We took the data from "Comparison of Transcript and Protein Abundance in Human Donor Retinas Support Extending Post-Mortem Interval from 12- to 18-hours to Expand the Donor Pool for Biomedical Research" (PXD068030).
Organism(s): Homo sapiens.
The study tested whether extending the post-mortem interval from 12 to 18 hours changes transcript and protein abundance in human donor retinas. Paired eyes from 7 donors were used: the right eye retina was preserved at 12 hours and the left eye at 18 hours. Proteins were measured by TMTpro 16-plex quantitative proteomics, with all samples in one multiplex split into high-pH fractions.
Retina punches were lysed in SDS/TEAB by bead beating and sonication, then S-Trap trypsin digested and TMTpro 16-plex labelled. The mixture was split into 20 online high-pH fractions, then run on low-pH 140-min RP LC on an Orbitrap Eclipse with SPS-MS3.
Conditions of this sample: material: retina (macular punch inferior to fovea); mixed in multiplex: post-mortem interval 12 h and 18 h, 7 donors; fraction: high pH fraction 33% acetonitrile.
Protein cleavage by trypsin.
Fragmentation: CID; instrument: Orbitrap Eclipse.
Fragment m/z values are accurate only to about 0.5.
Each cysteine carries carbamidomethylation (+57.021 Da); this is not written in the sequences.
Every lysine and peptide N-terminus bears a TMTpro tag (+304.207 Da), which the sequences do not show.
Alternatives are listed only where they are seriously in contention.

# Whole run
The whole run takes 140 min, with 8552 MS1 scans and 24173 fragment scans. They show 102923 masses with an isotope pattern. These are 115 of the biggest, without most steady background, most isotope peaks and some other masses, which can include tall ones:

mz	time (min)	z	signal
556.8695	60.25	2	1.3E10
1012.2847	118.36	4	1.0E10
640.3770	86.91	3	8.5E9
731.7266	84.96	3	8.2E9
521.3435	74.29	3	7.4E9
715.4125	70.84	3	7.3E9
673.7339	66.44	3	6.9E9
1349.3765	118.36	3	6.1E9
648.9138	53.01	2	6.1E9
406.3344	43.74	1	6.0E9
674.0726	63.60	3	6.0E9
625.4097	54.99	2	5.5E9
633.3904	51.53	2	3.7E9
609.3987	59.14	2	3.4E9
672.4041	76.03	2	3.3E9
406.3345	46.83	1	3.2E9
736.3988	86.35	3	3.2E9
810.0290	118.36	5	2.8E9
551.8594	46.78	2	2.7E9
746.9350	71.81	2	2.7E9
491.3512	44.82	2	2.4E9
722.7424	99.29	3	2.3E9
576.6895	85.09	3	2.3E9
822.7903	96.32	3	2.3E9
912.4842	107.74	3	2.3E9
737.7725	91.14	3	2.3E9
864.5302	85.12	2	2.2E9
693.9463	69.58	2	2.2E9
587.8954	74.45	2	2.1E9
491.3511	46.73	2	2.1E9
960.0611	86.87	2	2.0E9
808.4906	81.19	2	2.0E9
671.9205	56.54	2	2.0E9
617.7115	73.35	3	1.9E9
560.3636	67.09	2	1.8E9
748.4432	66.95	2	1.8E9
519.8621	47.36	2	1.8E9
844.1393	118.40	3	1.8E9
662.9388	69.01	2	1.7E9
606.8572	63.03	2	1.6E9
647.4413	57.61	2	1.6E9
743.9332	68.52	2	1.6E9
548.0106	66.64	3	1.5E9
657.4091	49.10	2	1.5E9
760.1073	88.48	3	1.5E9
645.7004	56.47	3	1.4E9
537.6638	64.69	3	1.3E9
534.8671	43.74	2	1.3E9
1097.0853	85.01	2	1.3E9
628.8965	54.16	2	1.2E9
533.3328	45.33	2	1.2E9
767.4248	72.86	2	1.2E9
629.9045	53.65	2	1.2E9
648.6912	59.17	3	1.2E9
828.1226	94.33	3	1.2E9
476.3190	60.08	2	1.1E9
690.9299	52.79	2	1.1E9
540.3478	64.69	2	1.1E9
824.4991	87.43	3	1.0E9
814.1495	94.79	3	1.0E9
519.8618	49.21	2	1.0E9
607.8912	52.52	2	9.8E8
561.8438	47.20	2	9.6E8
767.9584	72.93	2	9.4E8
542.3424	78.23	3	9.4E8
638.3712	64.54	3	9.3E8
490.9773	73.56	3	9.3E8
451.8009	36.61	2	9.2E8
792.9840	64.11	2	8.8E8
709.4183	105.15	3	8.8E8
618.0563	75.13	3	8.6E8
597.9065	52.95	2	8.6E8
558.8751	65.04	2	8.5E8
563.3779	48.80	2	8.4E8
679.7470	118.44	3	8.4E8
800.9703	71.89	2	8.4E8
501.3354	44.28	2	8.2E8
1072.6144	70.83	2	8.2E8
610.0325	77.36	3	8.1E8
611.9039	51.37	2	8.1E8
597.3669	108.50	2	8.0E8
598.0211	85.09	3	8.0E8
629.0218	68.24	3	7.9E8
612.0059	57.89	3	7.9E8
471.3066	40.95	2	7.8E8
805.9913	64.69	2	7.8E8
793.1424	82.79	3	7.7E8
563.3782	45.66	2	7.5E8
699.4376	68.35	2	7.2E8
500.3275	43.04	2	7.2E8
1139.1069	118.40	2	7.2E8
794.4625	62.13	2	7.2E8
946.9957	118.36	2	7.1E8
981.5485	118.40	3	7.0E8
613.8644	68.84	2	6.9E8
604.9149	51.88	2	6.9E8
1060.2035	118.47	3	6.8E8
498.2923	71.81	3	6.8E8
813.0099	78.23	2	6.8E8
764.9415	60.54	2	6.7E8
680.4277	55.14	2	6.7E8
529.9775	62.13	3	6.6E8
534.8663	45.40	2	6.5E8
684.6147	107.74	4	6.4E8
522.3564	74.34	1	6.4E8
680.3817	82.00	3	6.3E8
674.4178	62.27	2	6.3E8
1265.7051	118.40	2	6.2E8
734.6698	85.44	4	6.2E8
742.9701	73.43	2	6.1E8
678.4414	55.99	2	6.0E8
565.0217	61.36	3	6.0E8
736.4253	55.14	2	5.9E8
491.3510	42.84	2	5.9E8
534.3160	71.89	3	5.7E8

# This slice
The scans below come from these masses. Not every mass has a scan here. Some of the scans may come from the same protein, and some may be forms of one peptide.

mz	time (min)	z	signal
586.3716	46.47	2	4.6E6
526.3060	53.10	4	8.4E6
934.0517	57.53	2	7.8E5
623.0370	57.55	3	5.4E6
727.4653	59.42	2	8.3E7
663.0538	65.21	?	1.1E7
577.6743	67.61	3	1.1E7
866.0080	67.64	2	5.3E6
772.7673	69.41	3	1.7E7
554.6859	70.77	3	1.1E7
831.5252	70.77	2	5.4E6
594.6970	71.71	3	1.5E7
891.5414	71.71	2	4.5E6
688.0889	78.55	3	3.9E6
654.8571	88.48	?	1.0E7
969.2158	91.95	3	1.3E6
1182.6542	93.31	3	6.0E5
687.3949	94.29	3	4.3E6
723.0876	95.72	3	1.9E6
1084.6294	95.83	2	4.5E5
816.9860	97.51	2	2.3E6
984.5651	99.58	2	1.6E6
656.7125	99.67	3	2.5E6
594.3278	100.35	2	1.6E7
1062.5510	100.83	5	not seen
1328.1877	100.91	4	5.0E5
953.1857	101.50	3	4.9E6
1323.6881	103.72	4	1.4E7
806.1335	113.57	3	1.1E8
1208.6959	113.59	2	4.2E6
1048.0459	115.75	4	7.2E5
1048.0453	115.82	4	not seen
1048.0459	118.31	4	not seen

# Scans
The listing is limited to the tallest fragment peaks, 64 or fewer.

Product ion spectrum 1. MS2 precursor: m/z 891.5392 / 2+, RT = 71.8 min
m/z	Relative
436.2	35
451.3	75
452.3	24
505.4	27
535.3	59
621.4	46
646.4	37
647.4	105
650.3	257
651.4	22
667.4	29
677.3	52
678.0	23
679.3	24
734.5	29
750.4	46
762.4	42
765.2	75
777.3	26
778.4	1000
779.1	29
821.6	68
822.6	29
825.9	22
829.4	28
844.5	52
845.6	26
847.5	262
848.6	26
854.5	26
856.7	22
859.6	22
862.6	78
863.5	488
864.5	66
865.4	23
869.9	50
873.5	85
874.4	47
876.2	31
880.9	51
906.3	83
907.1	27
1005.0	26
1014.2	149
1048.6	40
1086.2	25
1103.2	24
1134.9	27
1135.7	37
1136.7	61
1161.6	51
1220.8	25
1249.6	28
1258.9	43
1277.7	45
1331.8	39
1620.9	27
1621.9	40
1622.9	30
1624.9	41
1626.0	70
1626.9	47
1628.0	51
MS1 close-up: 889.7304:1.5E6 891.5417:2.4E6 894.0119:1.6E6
Leading candidate: SIGPNFQLGLK
How sure: 90%
Not ruled out: nothing close
Fragment ions:
451.3  y1
621.4  y3
734.5  y4
862.6  y5
1220.8  y8
1277.7  y9
1048.6  b7
1161.6  b8
1331.8  b10
452.3  y1 isotope

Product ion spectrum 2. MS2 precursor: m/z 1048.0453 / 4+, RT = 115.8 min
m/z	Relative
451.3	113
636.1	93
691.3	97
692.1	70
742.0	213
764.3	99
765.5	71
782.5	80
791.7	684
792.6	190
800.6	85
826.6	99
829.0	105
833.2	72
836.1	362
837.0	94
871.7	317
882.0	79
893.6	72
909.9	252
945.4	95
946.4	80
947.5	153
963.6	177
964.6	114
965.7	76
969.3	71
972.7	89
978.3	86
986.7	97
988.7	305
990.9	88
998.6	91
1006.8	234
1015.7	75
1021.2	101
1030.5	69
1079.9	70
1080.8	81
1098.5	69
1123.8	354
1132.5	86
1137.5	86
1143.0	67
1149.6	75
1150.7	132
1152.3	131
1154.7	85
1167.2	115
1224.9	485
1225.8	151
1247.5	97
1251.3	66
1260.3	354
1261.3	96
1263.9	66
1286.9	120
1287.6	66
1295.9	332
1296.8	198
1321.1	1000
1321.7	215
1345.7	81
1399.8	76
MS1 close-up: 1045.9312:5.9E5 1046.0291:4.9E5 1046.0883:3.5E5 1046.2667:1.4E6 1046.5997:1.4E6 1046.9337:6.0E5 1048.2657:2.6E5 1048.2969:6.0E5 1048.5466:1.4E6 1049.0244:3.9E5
Leading candidate: TVFIQEFTETVAAN[+0.9840]SSFSQSFAVTPILAASCQK
How sure: 35%
Not ruled out: TVFIQEFTETVAANSSFSQSFAVTPILAASCQ[+0.9840]K, probability 25%; TVFIQEFTETVAANSSFSQ[+0.9840]SFAVTPILAASCQK, probability 20%
Fragment ions, taking the likeliest candidate:
451.3  y1
826.6  y4
1006.8  y16++
1079.9  y17++
1123.8  y18++
1167.2  y19++
1224.9  y20++
1260.3  y21++
1295.9  y22++
893.6  b5
1399.8  b9
800.6  b11++
836.1  b12++
871.7  b13++
972.7  b15++
1251.3  y21-H2O++

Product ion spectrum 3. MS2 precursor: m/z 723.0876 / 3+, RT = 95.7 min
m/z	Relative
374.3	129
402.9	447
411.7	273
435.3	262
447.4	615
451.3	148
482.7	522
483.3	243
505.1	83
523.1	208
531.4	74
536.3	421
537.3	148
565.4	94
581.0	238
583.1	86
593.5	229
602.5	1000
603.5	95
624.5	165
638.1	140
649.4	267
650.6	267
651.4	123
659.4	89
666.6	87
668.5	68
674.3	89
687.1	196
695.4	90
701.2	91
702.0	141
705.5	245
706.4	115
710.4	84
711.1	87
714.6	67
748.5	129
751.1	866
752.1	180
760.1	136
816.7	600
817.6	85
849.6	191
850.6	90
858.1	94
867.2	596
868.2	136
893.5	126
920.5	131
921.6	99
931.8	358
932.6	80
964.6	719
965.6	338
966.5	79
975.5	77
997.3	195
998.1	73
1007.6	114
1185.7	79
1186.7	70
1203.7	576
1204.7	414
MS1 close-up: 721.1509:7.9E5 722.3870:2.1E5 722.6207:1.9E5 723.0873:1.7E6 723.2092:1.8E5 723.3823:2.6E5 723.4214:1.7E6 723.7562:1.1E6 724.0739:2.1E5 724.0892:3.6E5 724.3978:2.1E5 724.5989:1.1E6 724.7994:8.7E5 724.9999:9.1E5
Leading candidate: LM[+15.9949]VTGAAPVSATVLTFLR
How sure: 99%
Not ruled out: nothing close
Fragment ions:
435.3  y3
536.3  y4
649.4  y5
748.5  y6
849.6  y7
920.5  y8
1007.6  y9
1203.7  y11
602.5  y11++
638.1  y12++
702.0  y14++
565.4  b2
893.5  b6
447.4  b6++
964.6  b7
482.7  b7++
531.4  b8++
581.0  b9++
624.5  b10++
710.4  b12++
760.1  b13++
816.7  b14++
867.2  b15++
997.3  b17++
1185.7  y11-H2O
593.5  y11-H2O++
751.1  b13-H2O++
858.1  b15-H2O++
931.8  b16-H2O++
537.3  y4 isotope
850.6  y7 isotope
965.6  b7 isotope
1204.7  y11 isotope

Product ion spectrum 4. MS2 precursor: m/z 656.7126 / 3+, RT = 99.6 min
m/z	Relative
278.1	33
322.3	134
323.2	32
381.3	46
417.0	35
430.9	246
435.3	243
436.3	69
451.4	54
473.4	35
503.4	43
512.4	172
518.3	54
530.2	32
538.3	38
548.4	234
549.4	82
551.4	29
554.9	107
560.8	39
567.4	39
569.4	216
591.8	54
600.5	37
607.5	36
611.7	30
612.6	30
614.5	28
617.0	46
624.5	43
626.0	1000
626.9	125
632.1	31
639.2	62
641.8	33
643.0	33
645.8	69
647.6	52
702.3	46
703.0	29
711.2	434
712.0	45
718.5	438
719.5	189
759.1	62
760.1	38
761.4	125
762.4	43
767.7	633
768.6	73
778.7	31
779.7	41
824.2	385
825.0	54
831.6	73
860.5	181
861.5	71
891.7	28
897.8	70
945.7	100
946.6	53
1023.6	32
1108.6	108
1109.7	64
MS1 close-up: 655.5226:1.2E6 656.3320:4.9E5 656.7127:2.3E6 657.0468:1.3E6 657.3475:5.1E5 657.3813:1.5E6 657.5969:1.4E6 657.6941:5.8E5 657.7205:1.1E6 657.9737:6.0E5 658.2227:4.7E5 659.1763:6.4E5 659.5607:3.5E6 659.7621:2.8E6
Leading candidate: NVENVYNLGLIIFR
How sure: 99%
Not ruled out: nothing close
Fragment ions:
322.3  y2
435.3  y3
548.4  y4
718.5  y6
831.6  y7
945.7  y8
473.4  y8++
1108.6  y9
554.9  y9++
518.3  b2
761.4  b4
860.5  b5
430.9  b5++
1023.6  b6
512.4  b6++
569.4  b7++
626.0  b8++
711.2  b10++
767.7  b11++
824.2  b12++
436.3  y3 isotope
549.4  y4 isotope
719.5  y6 isotope
762.4  b4 isotope
861.5  b5 isotope
946.6  y8 isotope
1109.7  y9 isotope

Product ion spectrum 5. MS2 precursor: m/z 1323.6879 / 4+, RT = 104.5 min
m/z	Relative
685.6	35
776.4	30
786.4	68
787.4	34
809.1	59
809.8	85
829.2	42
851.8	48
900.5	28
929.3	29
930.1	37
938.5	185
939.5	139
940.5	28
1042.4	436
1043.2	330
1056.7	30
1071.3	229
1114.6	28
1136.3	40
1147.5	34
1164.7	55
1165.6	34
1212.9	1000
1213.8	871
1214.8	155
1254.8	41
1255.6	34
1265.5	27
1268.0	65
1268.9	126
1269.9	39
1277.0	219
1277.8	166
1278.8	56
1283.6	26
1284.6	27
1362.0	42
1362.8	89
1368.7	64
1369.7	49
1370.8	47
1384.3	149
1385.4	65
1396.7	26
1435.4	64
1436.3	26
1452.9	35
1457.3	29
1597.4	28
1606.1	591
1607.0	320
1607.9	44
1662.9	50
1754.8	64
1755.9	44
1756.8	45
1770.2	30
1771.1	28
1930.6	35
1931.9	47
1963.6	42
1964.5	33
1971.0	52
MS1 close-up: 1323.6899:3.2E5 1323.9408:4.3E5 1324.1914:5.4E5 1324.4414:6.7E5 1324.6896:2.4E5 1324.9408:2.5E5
Leading candidate: LGDNAYPFTLQMVTNLPCSVTLQPGPEDAGKPCGIDFEVK
How sure: 90%
Not ruled out: nothing close
Fragment ions:
1368.7  y9
1277.0  y18++
938.5  b6
1283.6  b9
1396.7  b10
1754.8  b13
1042.4  b16++
1212.9  y17++ or y28+++
939.5  b6 isotope
1369.7  y9 isotope
1755.9  b13 isotope

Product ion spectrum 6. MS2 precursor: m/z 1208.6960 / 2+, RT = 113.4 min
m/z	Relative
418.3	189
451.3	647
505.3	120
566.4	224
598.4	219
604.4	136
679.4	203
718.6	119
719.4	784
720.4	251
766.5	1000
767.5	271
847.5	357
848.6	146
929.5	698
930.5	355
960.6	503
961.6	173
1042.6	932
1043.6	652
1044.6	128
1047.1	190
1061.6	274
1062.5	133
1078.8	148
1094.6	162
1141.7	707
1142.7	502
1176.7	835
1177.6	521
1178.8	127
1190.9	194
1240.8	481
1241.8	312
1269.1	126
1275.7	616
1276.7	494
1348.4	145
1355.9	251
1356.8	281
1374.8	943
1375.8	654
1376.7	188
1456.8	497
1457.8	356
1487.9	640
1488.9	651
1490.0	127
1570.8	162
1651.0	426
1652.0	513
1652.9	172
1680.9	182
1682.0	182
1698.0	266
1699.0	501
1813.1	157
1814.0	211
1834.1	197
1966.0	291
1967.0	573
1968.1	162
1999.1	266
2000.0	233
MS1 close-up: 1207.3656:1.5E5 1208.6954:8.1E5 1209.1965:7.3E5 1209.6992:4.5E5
Leading candidate: ISVDQITDVVLYSLDK
How sure: 99%
Not ruled out: nothing close
Fragment ions:
451.3  y1
566.4  y2
679.4  y3
766.5  y4
929.5  y5
1042.6  y6
1141.7  y7
1240.8  y8
1355.9  y9
1456.8  y10
1698.0  y12
1813.1  y13
1999.1  y15
418.3  b1
505.3  b2
604.4  b3
719.4  b4
847.5  b5
960.6  b6
1061.6  b7
1176.7  b8
1275.7  b9
1374.8  b10
1487.9  b11
1651.0  b12
1966.0  b15
1680.9  y12-NH3
1356.8  b10-H2O
1834.1  b14-NH3
720.4  b4 isotope
767.5  y4 isotope
848.6  b5 isotope
930.5  y5 isotope
961.6  b6 isotope
1043.6  y6 isotope
1062.5  b7 isotope
1142.7  y7 isotope
1177.6  b8 isotope
1241.8  y8 isotope
1276.7  b9 isotope
1375.8  b10 isotope
1457.8  y10 isotope
1488.9  b11 isotope
1652.0  b12 isotope
1682.0  y12-NH3 isotope
1814.0  y13 isotope
2000.0  y15 isotope

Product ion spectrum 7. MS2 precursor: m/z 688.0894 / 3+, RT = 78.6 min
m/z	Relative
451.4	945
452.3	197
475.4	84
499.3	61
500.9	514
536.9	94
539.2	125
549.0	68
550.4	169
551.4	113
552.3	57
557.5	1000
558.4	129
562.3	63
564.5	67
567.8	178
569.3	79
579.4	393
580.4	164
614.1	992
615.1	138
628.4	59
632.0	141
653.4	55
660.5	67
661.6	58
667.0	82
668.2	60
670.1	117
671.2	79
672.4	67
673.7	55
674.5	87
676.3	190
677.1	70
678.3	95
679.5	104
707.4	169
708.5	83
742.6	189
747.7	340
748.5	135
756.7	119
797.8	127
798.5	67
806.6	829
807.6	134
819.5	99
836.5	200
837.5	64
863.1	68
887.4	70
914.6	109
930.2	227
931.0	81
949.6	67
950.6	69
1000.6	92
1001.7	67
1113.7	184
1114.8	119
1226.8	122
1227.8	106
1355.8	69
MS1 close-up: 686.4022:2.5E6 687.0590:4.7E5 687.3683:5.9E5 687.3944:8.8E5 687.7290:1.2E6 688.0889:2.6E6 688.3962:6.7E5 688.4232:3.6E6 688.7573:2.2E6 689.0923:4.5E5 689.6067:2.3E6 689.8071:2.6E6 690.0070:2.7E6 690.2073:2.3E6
Leading candidate: NLQLNLLLEQQK
How sure: 99%
Not ruled out: nothing close
Fragment ions:
451.4  y1
579.4  y2
707.4  y3
836.5  y4
949.6  y5
475.4  y5++
660.5  b3
1000.6  b6
500.9  b6++
1113.7  b7
557.5  b7++
1226.8  b8
614.1  b8++
1355.8  b9
678.3  b9++
742.6  b10++
806.6  b11++
562.3  y2-NH3
819.5  y4-NH3
452.3  y1 isotope
580.4  y2 isotope
708.5  y3 isotope
837.5  y4 isotope
1001.7  b6 isotope
1114.8  b7 isotope
1227.8  b8 isotope

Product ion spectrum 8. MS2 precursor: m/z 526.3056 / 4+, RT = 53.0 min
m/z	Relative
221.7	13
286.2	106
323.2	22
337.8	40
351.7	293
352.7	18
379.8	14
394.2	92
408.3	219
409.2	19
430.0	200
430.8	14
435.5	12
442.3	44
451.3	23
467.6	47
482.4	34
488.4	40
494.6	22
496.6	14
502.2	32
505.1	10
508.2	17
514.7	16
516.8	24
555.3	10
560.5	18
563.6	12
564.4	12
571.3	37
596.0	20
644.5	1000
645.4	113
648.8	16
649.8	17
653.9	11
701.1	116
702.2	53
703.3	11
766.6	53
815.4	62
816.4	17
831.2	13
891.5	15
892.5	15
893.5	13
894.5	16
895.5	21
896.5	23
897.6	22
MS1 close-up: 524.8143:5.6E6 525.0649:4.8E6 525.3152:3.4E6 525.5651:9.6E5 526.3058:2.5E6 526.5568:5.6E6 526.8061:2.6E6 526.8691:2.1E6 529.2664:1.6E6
Leading candidate: no reliable match

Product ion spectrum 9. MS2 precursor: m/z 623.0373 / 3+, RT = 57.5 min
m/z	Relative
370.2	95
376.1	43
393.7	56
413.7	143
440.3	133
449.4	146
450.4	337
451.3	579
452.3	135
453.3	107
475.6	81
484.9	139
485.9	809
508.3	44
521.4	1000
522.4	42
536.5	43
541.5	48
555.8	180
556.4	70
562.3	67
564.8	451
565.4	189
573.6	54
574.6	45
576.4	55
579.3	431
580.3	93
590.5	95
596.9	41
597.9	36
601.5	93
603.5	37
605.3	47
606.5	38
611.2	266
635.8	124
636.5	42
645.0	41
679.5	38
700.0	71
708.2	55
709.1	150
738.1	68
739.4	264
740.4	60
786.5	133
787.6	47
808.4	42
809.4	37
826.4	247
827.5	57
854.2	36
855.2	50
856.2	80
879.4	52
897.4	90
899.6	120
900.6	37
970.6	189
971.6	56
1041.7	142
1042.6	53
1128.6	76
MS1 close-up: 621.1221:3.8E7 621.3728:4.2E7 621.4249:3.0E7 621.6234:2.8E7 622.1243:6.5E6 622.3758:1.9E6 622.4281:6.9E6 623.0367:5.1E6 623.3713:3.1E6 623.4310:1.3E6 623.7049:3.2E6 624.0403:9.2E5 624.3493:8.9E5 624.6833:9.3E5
Leading candidate: AVTPILAASCQK
How sure: 99%
Not ruled out: nothing close
Fragment ions:
451.3  y1
579.3  y2
739.4  y3
370.2  y3++
826.4  y4
413.7  y4++
897.4  y5
449.4  y5++
484.9  y6++
541.5  y7++
576.4  b3
786.5  b5
899.6  b6
450.4  b6++
970.6  b7
485.9  b7++
1041.7  b8
521.4  b8++
1128.6  b9
564.8  b9++
645.0  b10++
709.1  b11++
562.3  y2-NH3
808.4  y4-H2O
879.4  y5-H2O
555.8  b9-H2O++
635.8  b10-H2O++
452.3  y1 isotope
580.3  y2 isotope
740.4  y3 isotope
787.6  b5 isotope
827.5  y4 isotope
900.6  b6 isotope
971.6  b7 isotope
1042.6  b8 isotope

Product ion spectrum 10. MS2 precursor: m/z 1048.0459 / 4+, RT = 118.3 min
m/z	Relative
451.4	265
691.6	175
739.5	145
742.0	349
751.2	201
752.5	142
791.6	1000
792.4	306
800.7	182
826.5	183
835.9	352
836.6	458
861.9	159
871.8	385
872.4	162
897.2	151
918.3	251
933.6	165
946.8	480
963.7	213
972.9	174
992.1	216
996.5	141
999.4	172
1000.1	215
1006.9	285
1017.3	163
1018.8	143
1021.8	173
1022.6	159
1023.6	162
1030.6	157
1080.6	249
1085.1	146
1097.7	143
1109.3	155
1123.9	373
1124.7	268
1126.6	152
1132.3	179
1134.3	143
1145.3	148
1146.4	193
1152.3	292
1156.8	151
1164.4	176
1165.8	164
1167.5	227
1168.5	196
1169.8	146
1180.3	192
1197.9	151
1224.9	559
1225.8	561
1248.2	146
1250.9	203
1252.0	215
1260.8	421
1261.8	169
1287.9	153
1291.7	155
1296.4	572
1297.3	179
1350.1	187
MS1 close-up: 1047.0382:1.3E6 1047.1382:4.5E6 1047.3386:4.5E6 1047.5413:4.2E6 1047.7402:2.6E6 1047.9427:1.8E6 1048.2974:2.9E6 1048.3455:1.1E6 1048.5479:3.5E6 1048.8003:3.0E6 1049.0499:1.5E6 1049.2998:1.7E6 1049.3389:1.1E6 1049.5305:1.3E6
Leading candidate: TVFIQEFTETVAANSSFSQ[+0.9840]SFAVTPILAASCQK
How sure: 40%
Not ruled out: TVFIQEFTETVAAN[+0.9840]SSFSQSFAVTPILAASCQK, probability 35%; TVFIQ[+0.9840]EFTETVAANSSFSQSFAVTPILAASCQK, probability 5%
Fragment ions, taking the likeliest candidate:
451.4  y1
739.5  y3
826.5  y4
1291.7  y9
963.7  y15++
1167.5  y19++
1224.9  y20++
1169.8  b7
1123.9  y18++ or b18-H2O++

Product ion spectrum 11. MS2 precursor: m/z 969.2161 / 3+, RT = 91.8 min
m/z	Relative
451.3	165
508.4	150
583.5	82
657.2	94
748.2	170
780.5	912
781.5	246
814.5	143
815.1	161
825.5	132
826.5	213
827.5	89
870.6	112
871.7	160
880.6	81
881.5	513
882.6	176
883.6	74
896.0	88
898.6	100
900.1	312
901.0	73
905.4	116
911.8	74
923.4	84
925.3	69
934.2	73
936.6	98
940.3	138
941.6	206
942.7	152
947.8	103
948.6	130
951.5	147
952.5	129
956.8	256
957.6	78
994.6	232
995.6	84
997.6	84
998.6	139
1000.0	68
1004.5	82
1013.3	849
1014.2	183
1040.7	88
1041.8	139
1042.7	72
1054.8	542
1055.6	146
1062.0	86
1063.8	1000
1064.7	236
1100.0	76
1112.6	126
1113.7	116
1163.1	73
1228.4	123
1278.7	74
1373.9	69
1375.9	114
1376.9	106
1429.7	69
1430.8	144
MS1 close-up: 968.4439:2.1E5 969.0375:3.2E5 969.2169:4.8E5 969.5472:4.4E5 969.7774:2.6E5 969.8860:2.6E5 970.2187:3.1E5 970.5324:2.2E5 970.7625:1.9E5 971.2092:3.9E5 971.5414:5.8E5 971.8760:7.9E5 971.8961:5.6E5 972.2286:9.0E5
Leading candidate: GITLHPELFSIDNGLLTPTMK
How sure: 99%
Not ruled out: nothing close
Fragment ions:
451.3  y1
780.5  y4
881.5  y5
994.6  y6
1278.7  y9
1040.7  y16++
826.5  b5
583.5  b8++
657.2  b9++
814.5  b12++
871.7  b13++
900.1  b14++
956.8  b15++
1013.3  b16++
1063.8  b17++
1228.4  b20++
1100.0  y17-H2O++
947.8  b15-H2O++
1054.8  b17-H2O++
781.5  y4 isotope
827.5  b5 isotope
882.6  y5 isotope
995.6  y6 isotope

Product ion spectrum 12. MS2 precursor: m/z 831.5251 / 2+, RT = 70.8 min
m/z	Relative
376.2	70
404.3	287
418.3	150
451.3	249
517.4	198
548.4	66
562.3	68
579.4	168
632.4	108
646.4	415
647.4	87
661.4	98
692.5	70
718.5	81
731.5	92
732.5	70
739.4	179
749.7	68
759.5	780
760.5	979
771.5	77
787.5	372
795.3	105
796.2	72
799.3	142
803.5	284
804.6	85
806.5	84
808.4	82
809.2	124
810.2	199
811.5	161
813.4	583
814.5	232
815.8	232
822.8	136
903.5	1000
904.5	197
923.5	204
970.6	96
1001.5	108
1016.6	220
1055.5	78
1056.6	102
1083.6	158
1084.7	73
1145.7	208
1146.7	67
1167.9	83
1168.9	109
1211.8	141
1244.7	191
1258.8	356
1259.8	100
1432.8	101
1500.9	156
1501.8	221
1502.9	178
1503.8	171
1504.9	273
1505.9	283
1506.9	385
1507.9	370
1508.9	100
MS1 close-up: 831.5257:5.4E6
Leading candidate: VIELPNIQK
How sure: 99%
Not ruled out: nothing close
Fragment ions:
451.3  y1
579.4  y2
692.5  y3
806.5  y4
903.5  y5
1016.6  y6
1145.7  y7
1258.8  y8
404.3  b1
517.4  b2
646.4  b3
759.5  b4
970.6  b6
1083.6  b7
1211.8  b8
562.3  y2-NH3
376.2  a1
731.5  a4
647.4  b3 isotope
904.5  y5 isotope
1084.7  b7 isotope
1146.7  y7 isotope
1259.8  y8 isotope

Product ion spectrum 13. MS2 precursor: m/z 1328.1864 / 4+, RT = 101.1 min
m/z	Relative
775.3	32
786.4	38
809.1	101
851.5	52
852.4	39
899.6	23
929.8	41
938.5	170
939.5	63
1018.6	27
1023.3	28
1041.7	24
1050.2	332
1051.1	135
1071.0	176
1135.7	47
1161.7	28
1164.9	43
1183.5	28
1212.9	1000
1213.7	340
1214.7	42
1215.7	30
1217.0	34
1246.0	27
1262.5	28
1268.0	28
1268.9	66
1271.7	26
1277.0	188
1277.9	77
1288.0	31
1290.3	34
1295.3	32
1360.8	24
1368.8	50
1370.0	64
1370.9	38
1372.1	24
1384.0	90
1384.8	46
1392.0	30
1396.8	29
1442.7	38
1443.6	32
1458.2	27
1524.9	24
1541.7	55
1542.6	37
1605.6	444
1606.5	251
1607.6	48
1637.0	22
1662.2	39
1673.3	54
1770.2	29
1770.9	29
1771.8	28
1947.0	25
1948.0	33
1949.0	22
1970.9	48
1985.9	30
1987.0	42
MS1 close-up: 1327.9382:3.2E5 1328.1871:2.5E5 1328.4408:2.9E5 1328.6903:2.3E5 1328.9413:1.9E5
Leading candidate: LGDNAYPFTLQM[+15.9949]VTNLPCSVTLQPGPEDAGKPCGIDFEVK picked at isotope +2
How sure: 85%
Not ruled out: nothing close
Fragment ions:
1368.8  y9
1277.0  y18++
1384.0  y20++
1605.6  y24++
1071.0  y24+++
775.3  b5
938.5  b6
1396.8  b10
1524.9  b11
1770.9  b13
1985.9  b15
1050.2  b16++
1442.7  b23++
1018.6  b7-NH3
1212.9  y17++ or y28+++
939.5  b6 isotope
1771.8  b13 isotope
1987.0  b15 isotope

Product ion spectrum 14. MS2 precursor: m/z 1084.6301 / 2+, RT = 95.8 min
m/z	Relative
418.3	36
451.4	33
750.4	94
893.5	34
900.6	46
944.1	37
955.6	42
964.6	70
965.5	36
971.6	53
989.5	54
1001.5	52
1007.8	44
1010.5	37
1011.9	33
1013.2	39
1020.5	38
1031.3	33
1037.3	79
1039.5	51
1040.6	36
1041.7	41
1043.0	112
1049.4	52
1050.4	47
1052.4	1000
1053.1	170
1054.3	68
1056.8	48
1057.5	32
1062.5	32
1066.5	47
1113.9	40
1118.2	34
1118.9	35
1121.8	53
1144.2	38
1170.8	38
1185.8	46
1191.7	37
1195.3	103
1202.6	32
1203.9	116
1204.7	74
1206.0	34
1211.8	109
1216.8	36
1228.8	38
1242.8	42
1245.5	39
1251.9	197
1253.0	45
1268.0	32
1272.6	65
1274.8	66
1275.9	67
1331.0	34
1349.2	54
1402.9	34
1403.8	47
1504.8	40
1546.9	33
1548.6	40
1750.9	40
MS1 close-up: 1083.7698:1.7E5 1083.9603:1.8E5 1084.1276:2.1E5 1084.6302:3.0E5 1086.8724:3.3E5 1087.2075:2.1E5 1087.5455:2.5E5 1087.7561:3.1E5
Leading candidate: LM[+15.9949]VTGAAPVSATVLTFLR picked at isotope +1
How sure: 60%
Not ruled out: nothing close
Fragment ions:
1007.8  y9
1203.9  y11
1274.8  y12
1402.9  y14
893.5  b6
964.6  b7
1185.8  y11-H2O
965.5  b7 isotope
1204.7  y11 isotope

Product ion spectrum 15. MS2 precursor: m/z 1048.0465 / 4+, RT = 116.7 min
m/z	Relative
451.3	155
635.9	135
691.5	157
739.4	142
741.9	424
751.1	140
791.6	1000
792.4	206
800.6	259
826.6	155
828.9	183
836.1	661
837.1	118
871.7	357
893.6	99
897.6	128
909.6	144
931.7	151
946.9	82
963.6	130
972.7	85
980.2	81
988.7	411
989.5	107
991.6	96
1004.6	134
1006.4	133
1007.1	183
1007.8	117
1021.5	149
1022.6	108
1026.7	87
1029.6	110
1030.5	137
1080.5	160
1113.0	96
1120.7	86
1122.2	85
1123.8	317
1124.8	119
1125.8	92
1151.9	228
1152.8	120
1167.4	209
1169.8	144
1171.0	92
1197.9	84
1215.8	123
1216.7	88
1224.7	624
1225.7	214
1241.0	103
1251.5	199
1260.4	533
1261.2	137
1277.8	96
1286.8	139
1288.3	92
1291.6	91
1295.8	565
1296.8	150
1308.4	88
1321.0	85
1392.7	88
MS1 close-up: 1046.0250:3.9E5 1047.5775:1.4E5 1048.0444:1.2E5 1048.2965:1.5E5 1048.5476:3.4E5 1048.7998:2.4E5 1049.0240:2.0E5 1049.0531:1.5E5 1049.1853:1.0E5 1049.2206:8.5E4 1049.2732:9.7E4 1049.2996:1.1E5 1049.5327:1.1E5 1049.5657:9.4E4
Against scan 9, the neutral mass is about 2322.07 Da heavier. Shared peaks include that scan's y1, y3, y4 and y5.
Leading candidate: TVFIQEFTETVAAN[+0.9840]SSFSQSFAVTPILAASCQK
How sure: 60%
Not ruled out: TVFIQEFTETVAANSSFSQ[+0.9840]SFAVTPILAASCQK, probability 35%
Fragment ions, taking the likeliest candidate:
451.3  y1
739.4  y3
826.6  y4
897.6  y5
1291.6  y9
1392.7  y10
1006.4  y16++
1123.8  y18++
1167.4  y19++
1224.7  y20++
1260.4  y21++
1295.8  y22++
893.6  b5
1169.8  b7
836.1  b12++
871.7  b13++
1004.6  b6-H2O
1080.5  y17++ or b17-H2O++

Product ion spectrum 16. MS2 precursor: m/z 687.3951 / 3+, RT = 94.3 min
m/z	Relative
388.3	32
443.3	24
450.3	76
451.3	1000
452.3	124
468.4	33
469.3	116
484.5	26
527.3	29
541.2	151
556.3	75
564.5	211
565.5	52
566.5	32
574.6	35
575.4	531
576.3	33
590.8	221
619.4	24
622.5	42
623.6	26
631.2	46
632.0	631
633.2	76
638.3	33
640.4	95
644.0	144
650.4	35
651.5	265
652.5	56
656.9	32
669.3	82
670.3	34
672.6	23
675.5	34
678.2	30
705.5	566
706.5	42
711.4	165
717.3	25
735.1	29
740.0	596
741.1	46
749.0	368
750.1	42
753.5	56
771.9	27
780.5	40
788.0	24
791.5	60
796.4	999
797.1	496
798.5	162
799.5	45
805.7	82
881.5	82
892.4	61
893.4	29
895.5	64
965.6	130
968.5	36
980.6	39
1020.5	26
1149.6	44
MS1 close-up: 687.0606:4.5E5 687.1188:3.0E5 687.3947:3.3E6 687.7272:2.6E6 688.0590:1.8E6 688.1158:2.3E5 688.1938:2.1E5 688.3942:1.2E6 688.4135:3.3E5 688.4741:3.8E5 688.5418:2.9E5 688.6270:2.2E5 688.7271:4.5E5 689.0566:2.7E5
Leading candidate: MNQLTQELFSLK
How sure: 99%
Not ruled out: nothing close
Fragment ions:
451.3  y1
564.5  y2
651.5  y3
798.5  y4
791.5  b4
892.4  b5
1020.5  b6
1149.6  b7
575.4  b7++
632.0  b8++
705.5  b9++
749.0  b10++
805.7  b11++
780.5  y4-H2O
740.0  b10-H2O++
796.4  b11-H2O++
650.4  a3
452.3  y1 isotope
565.5  y2 isotope
652.5  y3 isotope
799.5  y4 isotope
893.4  b5 isotope

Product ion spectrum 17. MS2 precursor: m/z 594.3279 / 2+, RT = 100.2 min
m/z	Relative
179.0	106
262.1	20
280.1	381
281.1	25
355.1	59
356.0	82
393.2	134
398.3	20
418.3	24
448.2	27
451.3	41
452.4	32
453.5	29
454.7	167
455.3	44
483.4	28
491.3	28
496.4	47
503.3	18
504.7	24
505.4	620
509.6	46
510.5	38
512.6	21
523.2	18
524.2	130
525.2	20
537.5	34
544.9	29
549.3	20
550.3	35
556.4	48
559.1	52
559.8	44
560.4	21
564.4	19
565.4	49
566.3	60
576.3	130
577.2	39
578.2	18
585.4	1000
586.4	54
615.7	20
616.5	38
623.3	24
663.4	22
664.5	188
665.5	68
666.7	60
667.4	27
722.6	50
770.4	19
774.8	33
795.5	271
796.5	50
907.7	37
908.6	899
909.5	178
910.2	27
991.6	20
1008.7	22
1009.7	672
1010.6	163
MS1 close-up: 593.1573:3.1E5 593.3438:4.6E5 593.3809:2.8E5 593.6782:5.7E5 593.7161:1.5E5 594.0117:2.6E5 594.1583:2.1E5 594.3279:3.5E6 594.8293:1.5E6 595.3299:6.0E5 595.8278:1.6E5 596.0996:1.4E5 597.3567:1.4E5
Leading candidate: LFVMLTC
How sure: 99%
Not ruled out: nothing close
Fragment ions:
179.0  y1
280.1  y2
393.2  y3
524.2  y4
623.3  y5
770.4  y6
418.3  b1
565.4  b2
664.5  b3
795.5  b4
908.6  b5
1009.7  b6
262.1  y2-H2O
991.6  b6-H2O
585.4  prec-H2O++
525.2  y4 isotope
665.5  b3 isotope
796.5  b4 isotope
909.5  b5 isotope
1010.6  b6 isotope

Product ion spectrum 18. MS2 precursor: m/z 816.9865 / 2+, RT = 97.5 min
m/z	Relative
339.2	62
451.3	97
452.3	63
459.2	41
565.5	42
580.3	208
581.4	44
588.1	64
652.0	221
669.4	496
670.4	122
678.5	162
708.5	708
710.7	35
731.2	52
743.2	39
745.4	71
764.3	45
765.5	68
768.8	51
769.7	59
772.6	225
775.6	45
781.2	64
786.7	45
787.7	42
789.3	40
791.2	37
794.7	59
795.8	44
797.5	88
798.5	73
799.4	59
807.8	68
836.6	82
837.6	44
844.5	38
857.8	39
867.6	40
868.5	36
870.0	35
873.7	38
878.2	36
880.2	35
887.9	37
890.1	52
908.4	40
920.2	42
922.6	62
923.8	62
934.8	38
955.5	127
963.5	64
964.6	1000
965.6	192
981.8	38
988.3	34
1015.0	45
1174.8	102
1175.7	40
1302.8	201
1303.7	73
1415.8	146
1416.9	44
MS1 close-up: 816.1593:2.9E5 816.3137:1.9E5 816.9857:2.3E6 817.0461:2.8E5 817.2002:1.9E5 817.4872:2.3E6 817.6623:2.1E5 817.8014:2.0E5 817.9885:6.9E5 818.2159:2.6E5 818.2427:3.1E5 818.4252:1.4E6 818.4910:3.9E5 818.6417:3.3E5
Leading candidate: FLLSAQPLQLQA
How sure: 99%
Not ruled out: nothing close
Fragment ions:
459.2  y4
669.4  y6
797.5  y7
955.5  y9
452.3  b1
565.5  b2
678.5  b3
765.5  b4
836.6  b5
964.6  b6
1174.8  b8
1302.8  b9
1415.8  b10
670.4  y6 isotope
837.6  b5 isotope
965.6  b6 isotope
1175.7  b8 isotope
1303.7  b9 isotope
1416.9  b10 isotope

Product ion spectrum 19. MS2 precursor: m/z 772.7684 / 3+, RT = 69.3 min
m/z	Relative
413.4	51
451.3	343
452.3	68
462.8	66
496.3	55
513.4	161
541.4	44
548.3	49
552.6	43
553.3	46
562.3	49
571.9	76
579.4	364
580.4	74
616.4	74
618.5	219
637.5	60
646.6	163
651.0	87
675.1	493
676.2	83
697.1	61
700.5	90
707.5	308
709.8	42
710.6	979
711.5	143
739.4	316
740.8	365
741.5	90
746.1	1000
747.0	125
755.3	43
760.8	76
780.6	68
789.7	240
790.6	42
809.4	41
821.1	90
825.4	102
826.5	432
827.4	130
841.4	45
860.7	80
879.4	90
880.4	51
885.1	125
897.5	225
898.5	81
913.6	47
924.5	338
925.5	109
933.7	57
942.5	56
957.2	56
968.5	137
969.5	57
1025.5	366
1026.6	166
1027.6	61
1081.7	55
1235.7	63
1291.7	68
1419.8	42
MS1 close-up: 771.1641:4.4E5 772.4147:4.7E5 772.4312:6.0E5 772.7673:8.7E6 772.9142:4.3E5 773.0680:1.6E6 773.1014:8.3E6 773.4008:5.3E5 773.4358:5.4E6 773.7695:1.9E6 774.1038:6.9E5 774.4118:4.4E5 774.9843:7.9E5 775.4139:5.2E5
Compared with scan 9, this peptide measures about 449.19 Da heavier. Recurring here: that scan's y1, y2, y3, y4, y5 and y7++. Moved by the same mass, divided by the ion's charge: that scan's b3 to 1025.5 (b7 here), b5 to 1235.7 (b9 here), b6++ to 675.1 (b10++ here), b7 to 1419.8 (b11 here), b7++ to 710.6 (b11++ here).
Leading candidate: SQSFAVTPILAASCQK
How sure: 99%
Not ruled out: nothing close
Fragment ions:
451.3  y1
579.4  y2
739.4  y3
826.5  y4
897.5  y5
968.5  y6
1081.7  y7
541.4  y7++
1291.7  y9
646.6  y9++
697.1  y10++
825.4  b5
924.5  b6
1025.5  b7
513.4  b7++
1235.7  b9
618.5  b9++
675.1  b10++
1419.8  b11
710.6  b11++
746.1  b12++
789.7  b13++
933.7  b15++
809.4  y4-NH3
879.4  y5-H2O
637.5  y9-H2O++
780.6  b13-H2O++
860.7  b14-H2O++
452.3  y1 isotope
580.4  y2 isotope
827.4  y4 isotope
898.5  y5 isotope
925.5  b6 isotope
969.5  y6 isotope
1026.6  b7 isotope

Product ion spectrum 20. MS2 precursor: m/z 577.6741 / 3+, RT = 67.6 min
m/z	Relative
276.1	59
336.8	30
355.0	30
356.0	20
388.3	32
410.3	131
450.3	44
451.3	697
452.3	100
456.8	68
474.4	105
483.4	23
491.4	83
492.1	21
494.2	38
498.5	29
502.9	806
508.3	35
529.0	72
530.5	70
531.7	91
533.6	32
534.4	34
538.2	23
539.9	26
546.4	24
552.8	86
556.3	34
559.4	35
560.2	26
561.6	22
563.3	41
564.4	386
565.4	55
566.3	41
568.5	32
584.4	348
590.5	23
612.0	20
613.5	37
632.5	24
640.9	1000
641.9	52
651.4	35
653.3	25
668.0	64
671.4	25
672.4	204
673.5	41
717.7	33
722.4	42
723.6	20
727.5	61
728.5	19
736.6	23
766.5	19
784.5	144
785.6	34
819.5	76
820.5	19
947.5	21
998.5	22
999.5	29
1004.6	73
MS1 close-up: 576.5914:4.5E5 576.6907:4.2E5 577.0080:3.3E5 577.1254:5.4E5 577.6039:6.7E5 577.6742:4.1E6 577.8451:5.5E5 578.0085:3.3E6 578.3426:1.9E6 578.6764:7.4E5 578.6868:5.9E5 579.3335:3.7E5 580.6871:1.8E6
Leading candidate: GPNVFQGYLK
How sure: 99%
Not ruled out: nothing close
Fragment ions:
451.3  y1
564.4  y2
727.5  y3
784.5  y4
456.8  y5++
530.5  y6++
672.4  b4
819.5  b5
410.3  b5++
947.5  b6
474.4  b6++
1004.6  b7
502.9  b7++
584.4  b8++
640.9  b9++
546.4  y2-H2O
766.5  y4-H2O
556.3  b3-NH3
452.3  y1 isotope
565.4  y2 isotope
673.5  b4 isotope
728.5  y3 isotope
785.6  y4 isotope
820.5  b5 isotope

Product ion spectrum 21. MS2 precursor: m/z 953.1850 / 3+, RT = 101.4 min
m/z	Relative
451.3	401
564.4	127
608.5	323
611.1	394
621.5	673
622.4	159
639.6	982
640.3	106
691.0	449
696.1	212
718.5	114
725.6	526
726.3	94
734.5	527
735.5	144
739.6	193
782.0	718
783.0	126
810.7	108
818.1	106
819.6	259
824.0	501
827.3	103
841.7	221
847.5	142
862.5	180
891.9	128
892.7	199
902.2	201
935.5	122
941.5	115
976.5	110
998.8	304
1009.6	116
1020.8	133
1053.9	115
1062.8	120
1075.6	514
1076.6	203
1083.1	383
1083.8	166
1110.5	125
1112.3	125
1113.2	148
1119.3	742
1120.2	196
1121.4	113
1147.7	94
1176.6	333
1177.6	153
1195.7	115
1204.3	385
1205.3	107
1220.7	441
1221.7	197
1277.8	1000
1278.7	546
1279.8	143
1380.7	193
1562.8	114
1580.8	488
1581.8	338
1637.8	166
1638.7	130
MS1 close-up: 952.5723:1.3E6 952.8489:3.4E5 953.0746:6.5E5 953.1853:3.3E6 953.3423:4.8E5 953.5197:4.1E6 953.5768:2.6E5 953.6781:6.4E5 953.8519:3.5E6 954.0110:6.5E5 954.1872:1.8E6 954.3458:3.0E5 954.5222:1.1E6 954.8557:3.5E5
Against scan 1, this peptide measures about 1075.47 Da heavier. The peaks in common include that scan's y1, y3, y4, y5, y8 and y9.
Leading candidate: NWIEEVTGM[+15.9949]SIGPNFQLGLK
How sure: 99%
Not ruled out: nothing close
Fragment ions:
451.3  y1
564.4  y2
621.5  y3
734.5  y4
862.5  y5
1009.6  y6
1220.7  y8
611.1  y8++
1277.8  y9
639.6  y9++
696.1  y10++
739.6  y11++
841.7  y13++
891.9  y14++
941.5  y15++
718.5  b3
847.5  b4
976.5  b5
1075.6  b6
1176.6  b7
1380.7  b9
691.0  b9++
1580.8  b11
1637.8  b12
819.6  b12++
998.8  b15++
1062.8  b16++
1119.3  b17++
1147.7  b18++
1204.3  b19++
725.6  b10-H2O++
1562.8  b11-H2O
782.0  b11-H2O++
810.7  b12-H2O++
622.4  y3 isotope
735.5  y4 isotope
1076.6  b6 isotope
1177.6  b7 isotope
1221.7  y8 isotope
1278.7  y9 isotope
1581.8  b11 isotope
1638.7  b12 isotope

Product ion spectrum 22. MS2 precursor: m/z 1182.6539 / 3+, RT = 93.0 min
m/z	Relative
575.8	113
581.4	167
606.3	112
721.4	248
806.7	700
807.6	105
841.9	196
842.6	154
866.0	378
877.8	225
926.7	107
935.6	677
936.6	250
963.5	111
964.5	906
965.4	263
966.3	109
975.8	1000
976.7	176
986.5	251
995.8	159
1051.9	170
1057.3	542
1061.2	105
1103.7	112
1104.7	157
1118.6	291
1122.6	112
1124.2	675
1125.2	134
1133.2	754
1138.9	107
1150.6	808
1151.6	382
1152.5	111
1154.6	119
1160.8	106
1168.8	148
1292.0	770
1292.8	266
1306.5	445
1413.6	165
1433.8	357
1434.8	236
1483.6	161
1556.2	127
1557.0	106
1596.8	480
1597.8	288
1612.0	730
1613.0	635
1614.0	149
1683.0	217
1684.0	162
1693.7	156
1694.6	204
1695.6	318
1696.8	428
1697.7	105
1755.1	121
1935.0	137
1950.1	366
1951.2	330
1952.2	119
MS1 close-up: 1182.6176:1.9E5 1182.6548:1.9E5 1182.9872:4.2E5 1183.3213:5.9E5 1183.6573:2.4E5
Leading candidate: MAVDQDWPSVYPVAAPFKPSAVPLPVR
How sure: 99%
Not ruled out: nothing close
Fragment ions:
581.4  y5
935.6  y9
1612.0  y12
806.7  y12++
1683.0  y13
841.9  y13++
877.8  y14++
1950.1  y16
975.8  y16++
1057.3  y17++
1292.0  y21++
1413.6  y23++
1556.2  y26++
606.3  b3
721.4  b4
964.5  b6
1150.6  b7
575.8  b7++
1596.8  b11
1935.0  b15
1306.5  b18++
1483.6  b22++
1122.6  a7
1433.8  b21++ or b10
936.6  y9 isotope
965.4  b6 isotope
1151.6  b7 isotope
1597.8  b11 isotope
1613.0  y12 isotope
1684.0  y13 isotope
1951.2  y16 isotope

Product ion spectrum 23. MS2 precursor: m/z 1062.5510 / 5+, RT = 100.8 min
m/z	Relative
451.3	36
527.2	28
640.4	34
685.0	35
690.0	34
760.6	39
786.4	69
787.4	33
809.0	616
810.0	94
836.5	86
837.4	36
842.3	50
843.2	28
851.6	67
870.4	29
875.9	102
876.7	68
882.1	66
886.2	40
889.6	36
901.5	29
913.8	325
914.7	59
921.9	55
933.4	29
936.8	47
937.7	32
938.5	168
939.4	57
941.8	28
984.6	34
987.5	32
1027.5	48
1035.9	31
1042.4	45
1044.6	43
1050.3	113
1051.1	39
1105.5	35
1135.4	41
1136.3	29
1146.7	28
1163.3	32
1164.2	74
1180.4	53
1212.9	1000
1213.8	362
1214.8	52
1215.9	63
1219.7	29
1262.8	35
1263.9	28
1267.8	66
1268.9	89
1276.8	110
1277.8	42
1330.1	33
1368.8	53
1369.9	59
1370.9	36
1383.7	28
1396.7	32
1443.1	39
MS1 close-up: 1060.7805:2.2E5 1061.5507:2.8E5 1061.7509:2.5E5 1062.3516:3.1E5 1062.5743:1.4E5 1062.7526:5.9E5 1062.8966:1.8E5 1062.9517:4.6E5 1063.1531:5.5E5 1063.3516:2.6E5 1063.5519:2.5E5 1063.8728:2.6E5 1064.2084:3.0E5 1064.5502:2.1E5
Leading candidate: LGDNAYPFTLQM[+15.9949]VTNLPCSVTLQPGPEDAGKPCGIDFEVK picked at isotope +1
How sure: 85%
Not ruled out: nothing close
Fragment ions:
451.3  y1
1368.8  y9
1212.9  y17++
1276.8  y18++
1383.7  y20++
938.5  b6
1396.7  b10
836.5  b12++
1050.3  b16++
939.4  b6 isotope

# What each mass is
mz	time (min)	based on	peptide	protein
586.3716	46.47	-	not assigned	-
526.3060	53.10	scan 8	not assigned	-
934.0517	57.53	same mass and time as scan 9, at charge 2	AVTPILAASCQK	ARR3
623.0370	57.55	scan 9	AVTPILAASCQK	ARR3
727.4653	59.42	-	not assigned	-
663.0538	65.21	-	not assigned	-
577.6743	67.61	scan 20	GPNVFQGYLK	ACSL1
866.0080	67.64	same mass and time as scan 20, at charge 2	GPNVFQGYLK	ACSL1
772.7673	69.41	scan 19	SQSFAVTPILAASCQK	ARR3
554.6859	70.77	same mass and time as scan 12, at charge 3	VIELPNIQK	USP11
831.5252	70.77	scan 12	VIELPNIQK	USP11
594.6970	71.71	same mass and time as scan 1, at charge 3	SIGPNFQLGLK	CNN3
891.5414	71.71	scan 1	SIGPNFQLGLK	CNN3
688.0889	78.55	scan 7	NLQLNLLLEQQK	AKAP9
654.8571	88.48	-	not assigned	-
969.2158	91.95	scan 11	GITLHPELFSIDNGLLTPTMK	ACSL1
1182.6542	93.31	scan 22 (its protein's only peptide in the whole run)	MAVDQDWPSVYPVAAPFKPSAVPLPVR	MRPS35 (rests on one peptide)
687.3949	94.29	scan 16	MNQLTQELFSLK	AKAP9
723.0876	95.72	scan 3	LM[+15.9949]VTGAAPVSATVLTFLR	ACSL1
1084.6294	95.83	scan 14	LM[+15.9949]VTGAAPVSATVLTFLR picked at isotope +1 (uncertain)	ACSL1, if the peptide is right
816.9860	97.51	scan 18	FLLSAQPLQLQA	ARR3
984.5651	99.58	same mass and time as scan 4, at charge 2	NVENVYNLGLIIFR	CUL3
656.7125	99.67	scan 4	NVENVYNLGLIIFR	CUL3
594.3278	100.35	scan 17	LFVMLTC	ARR3
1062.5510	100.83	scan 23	LGDNAYPFTLQM[+15.9949]VTNLPCSVTLQPGPEDAGKPCGIDFEVK picked at isotope +1	ARR3
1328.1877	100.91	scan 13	LGDNAYPFTLQM[+15.9949]VTNLPCSVTLQPGPEDAGKPCGIDFEVK picked at isotope +2	ARR3
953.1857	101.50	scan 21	NWIEEVTGM[+15.9949]SIGPNFQLGLK	CNN3
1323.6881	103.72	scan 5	LGDNAYPFTLQMVTNLPCSVTLQPGPEDAGKPCGIDFEVK	ARR3
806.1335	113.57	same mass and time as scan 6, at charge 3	ISVDQITDVVLYSLDK	ARR3
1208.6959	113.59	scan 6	ISVDQITDVVLYSLDK	ARR3
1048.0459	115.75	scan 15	TVFIQEFTETVAAN[+0.9840]SSFSQSFAVTPILAASCQK (site uncertain)	ARR3
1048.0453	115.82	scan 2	TVFIQEFTETVAAN[+0.9840]SSFSQSFAVTPILAASCQK (only a guess)	ARR3, if the peptide is right
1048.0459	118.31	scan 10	TVFIQEFTETVAANSSFSQ[+0.9840]SFAVTPILAASCQK (only a guess)	ARR3, if the peptide is right

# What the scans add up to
- Scans 1 and 21: 2 peptides of Calponin-3 (CNN3, Q15417). These scans cover residues 34-53 of its 329 residues.
- Scans 3, 11 and 20: 3 peptides of Long-chain-fatty-acid--CoA ligase 1 (ACSL1, P33121). These scans cover residues 430-447, 512-521 and 655-675 of its 698 residues. Scan 14 may belong here too.
- Scans 5, 6, 9, 13, 15, 17, 18, 19 and 23: 7 peptides of Arrestin-C (ARR3, P36575). These scans cover residues 49-55, 105-144, 187-198, 230-245 and 249-281 of its 388 residues. Scans 2 and 10 may belong here too.
- Scans 7 and 16: 2 peptides of A-kinase anchor protein 9 (AKAP9, Q99996). These scans cover residues 2423-2434 and 3256-3267 of its 3907 residues.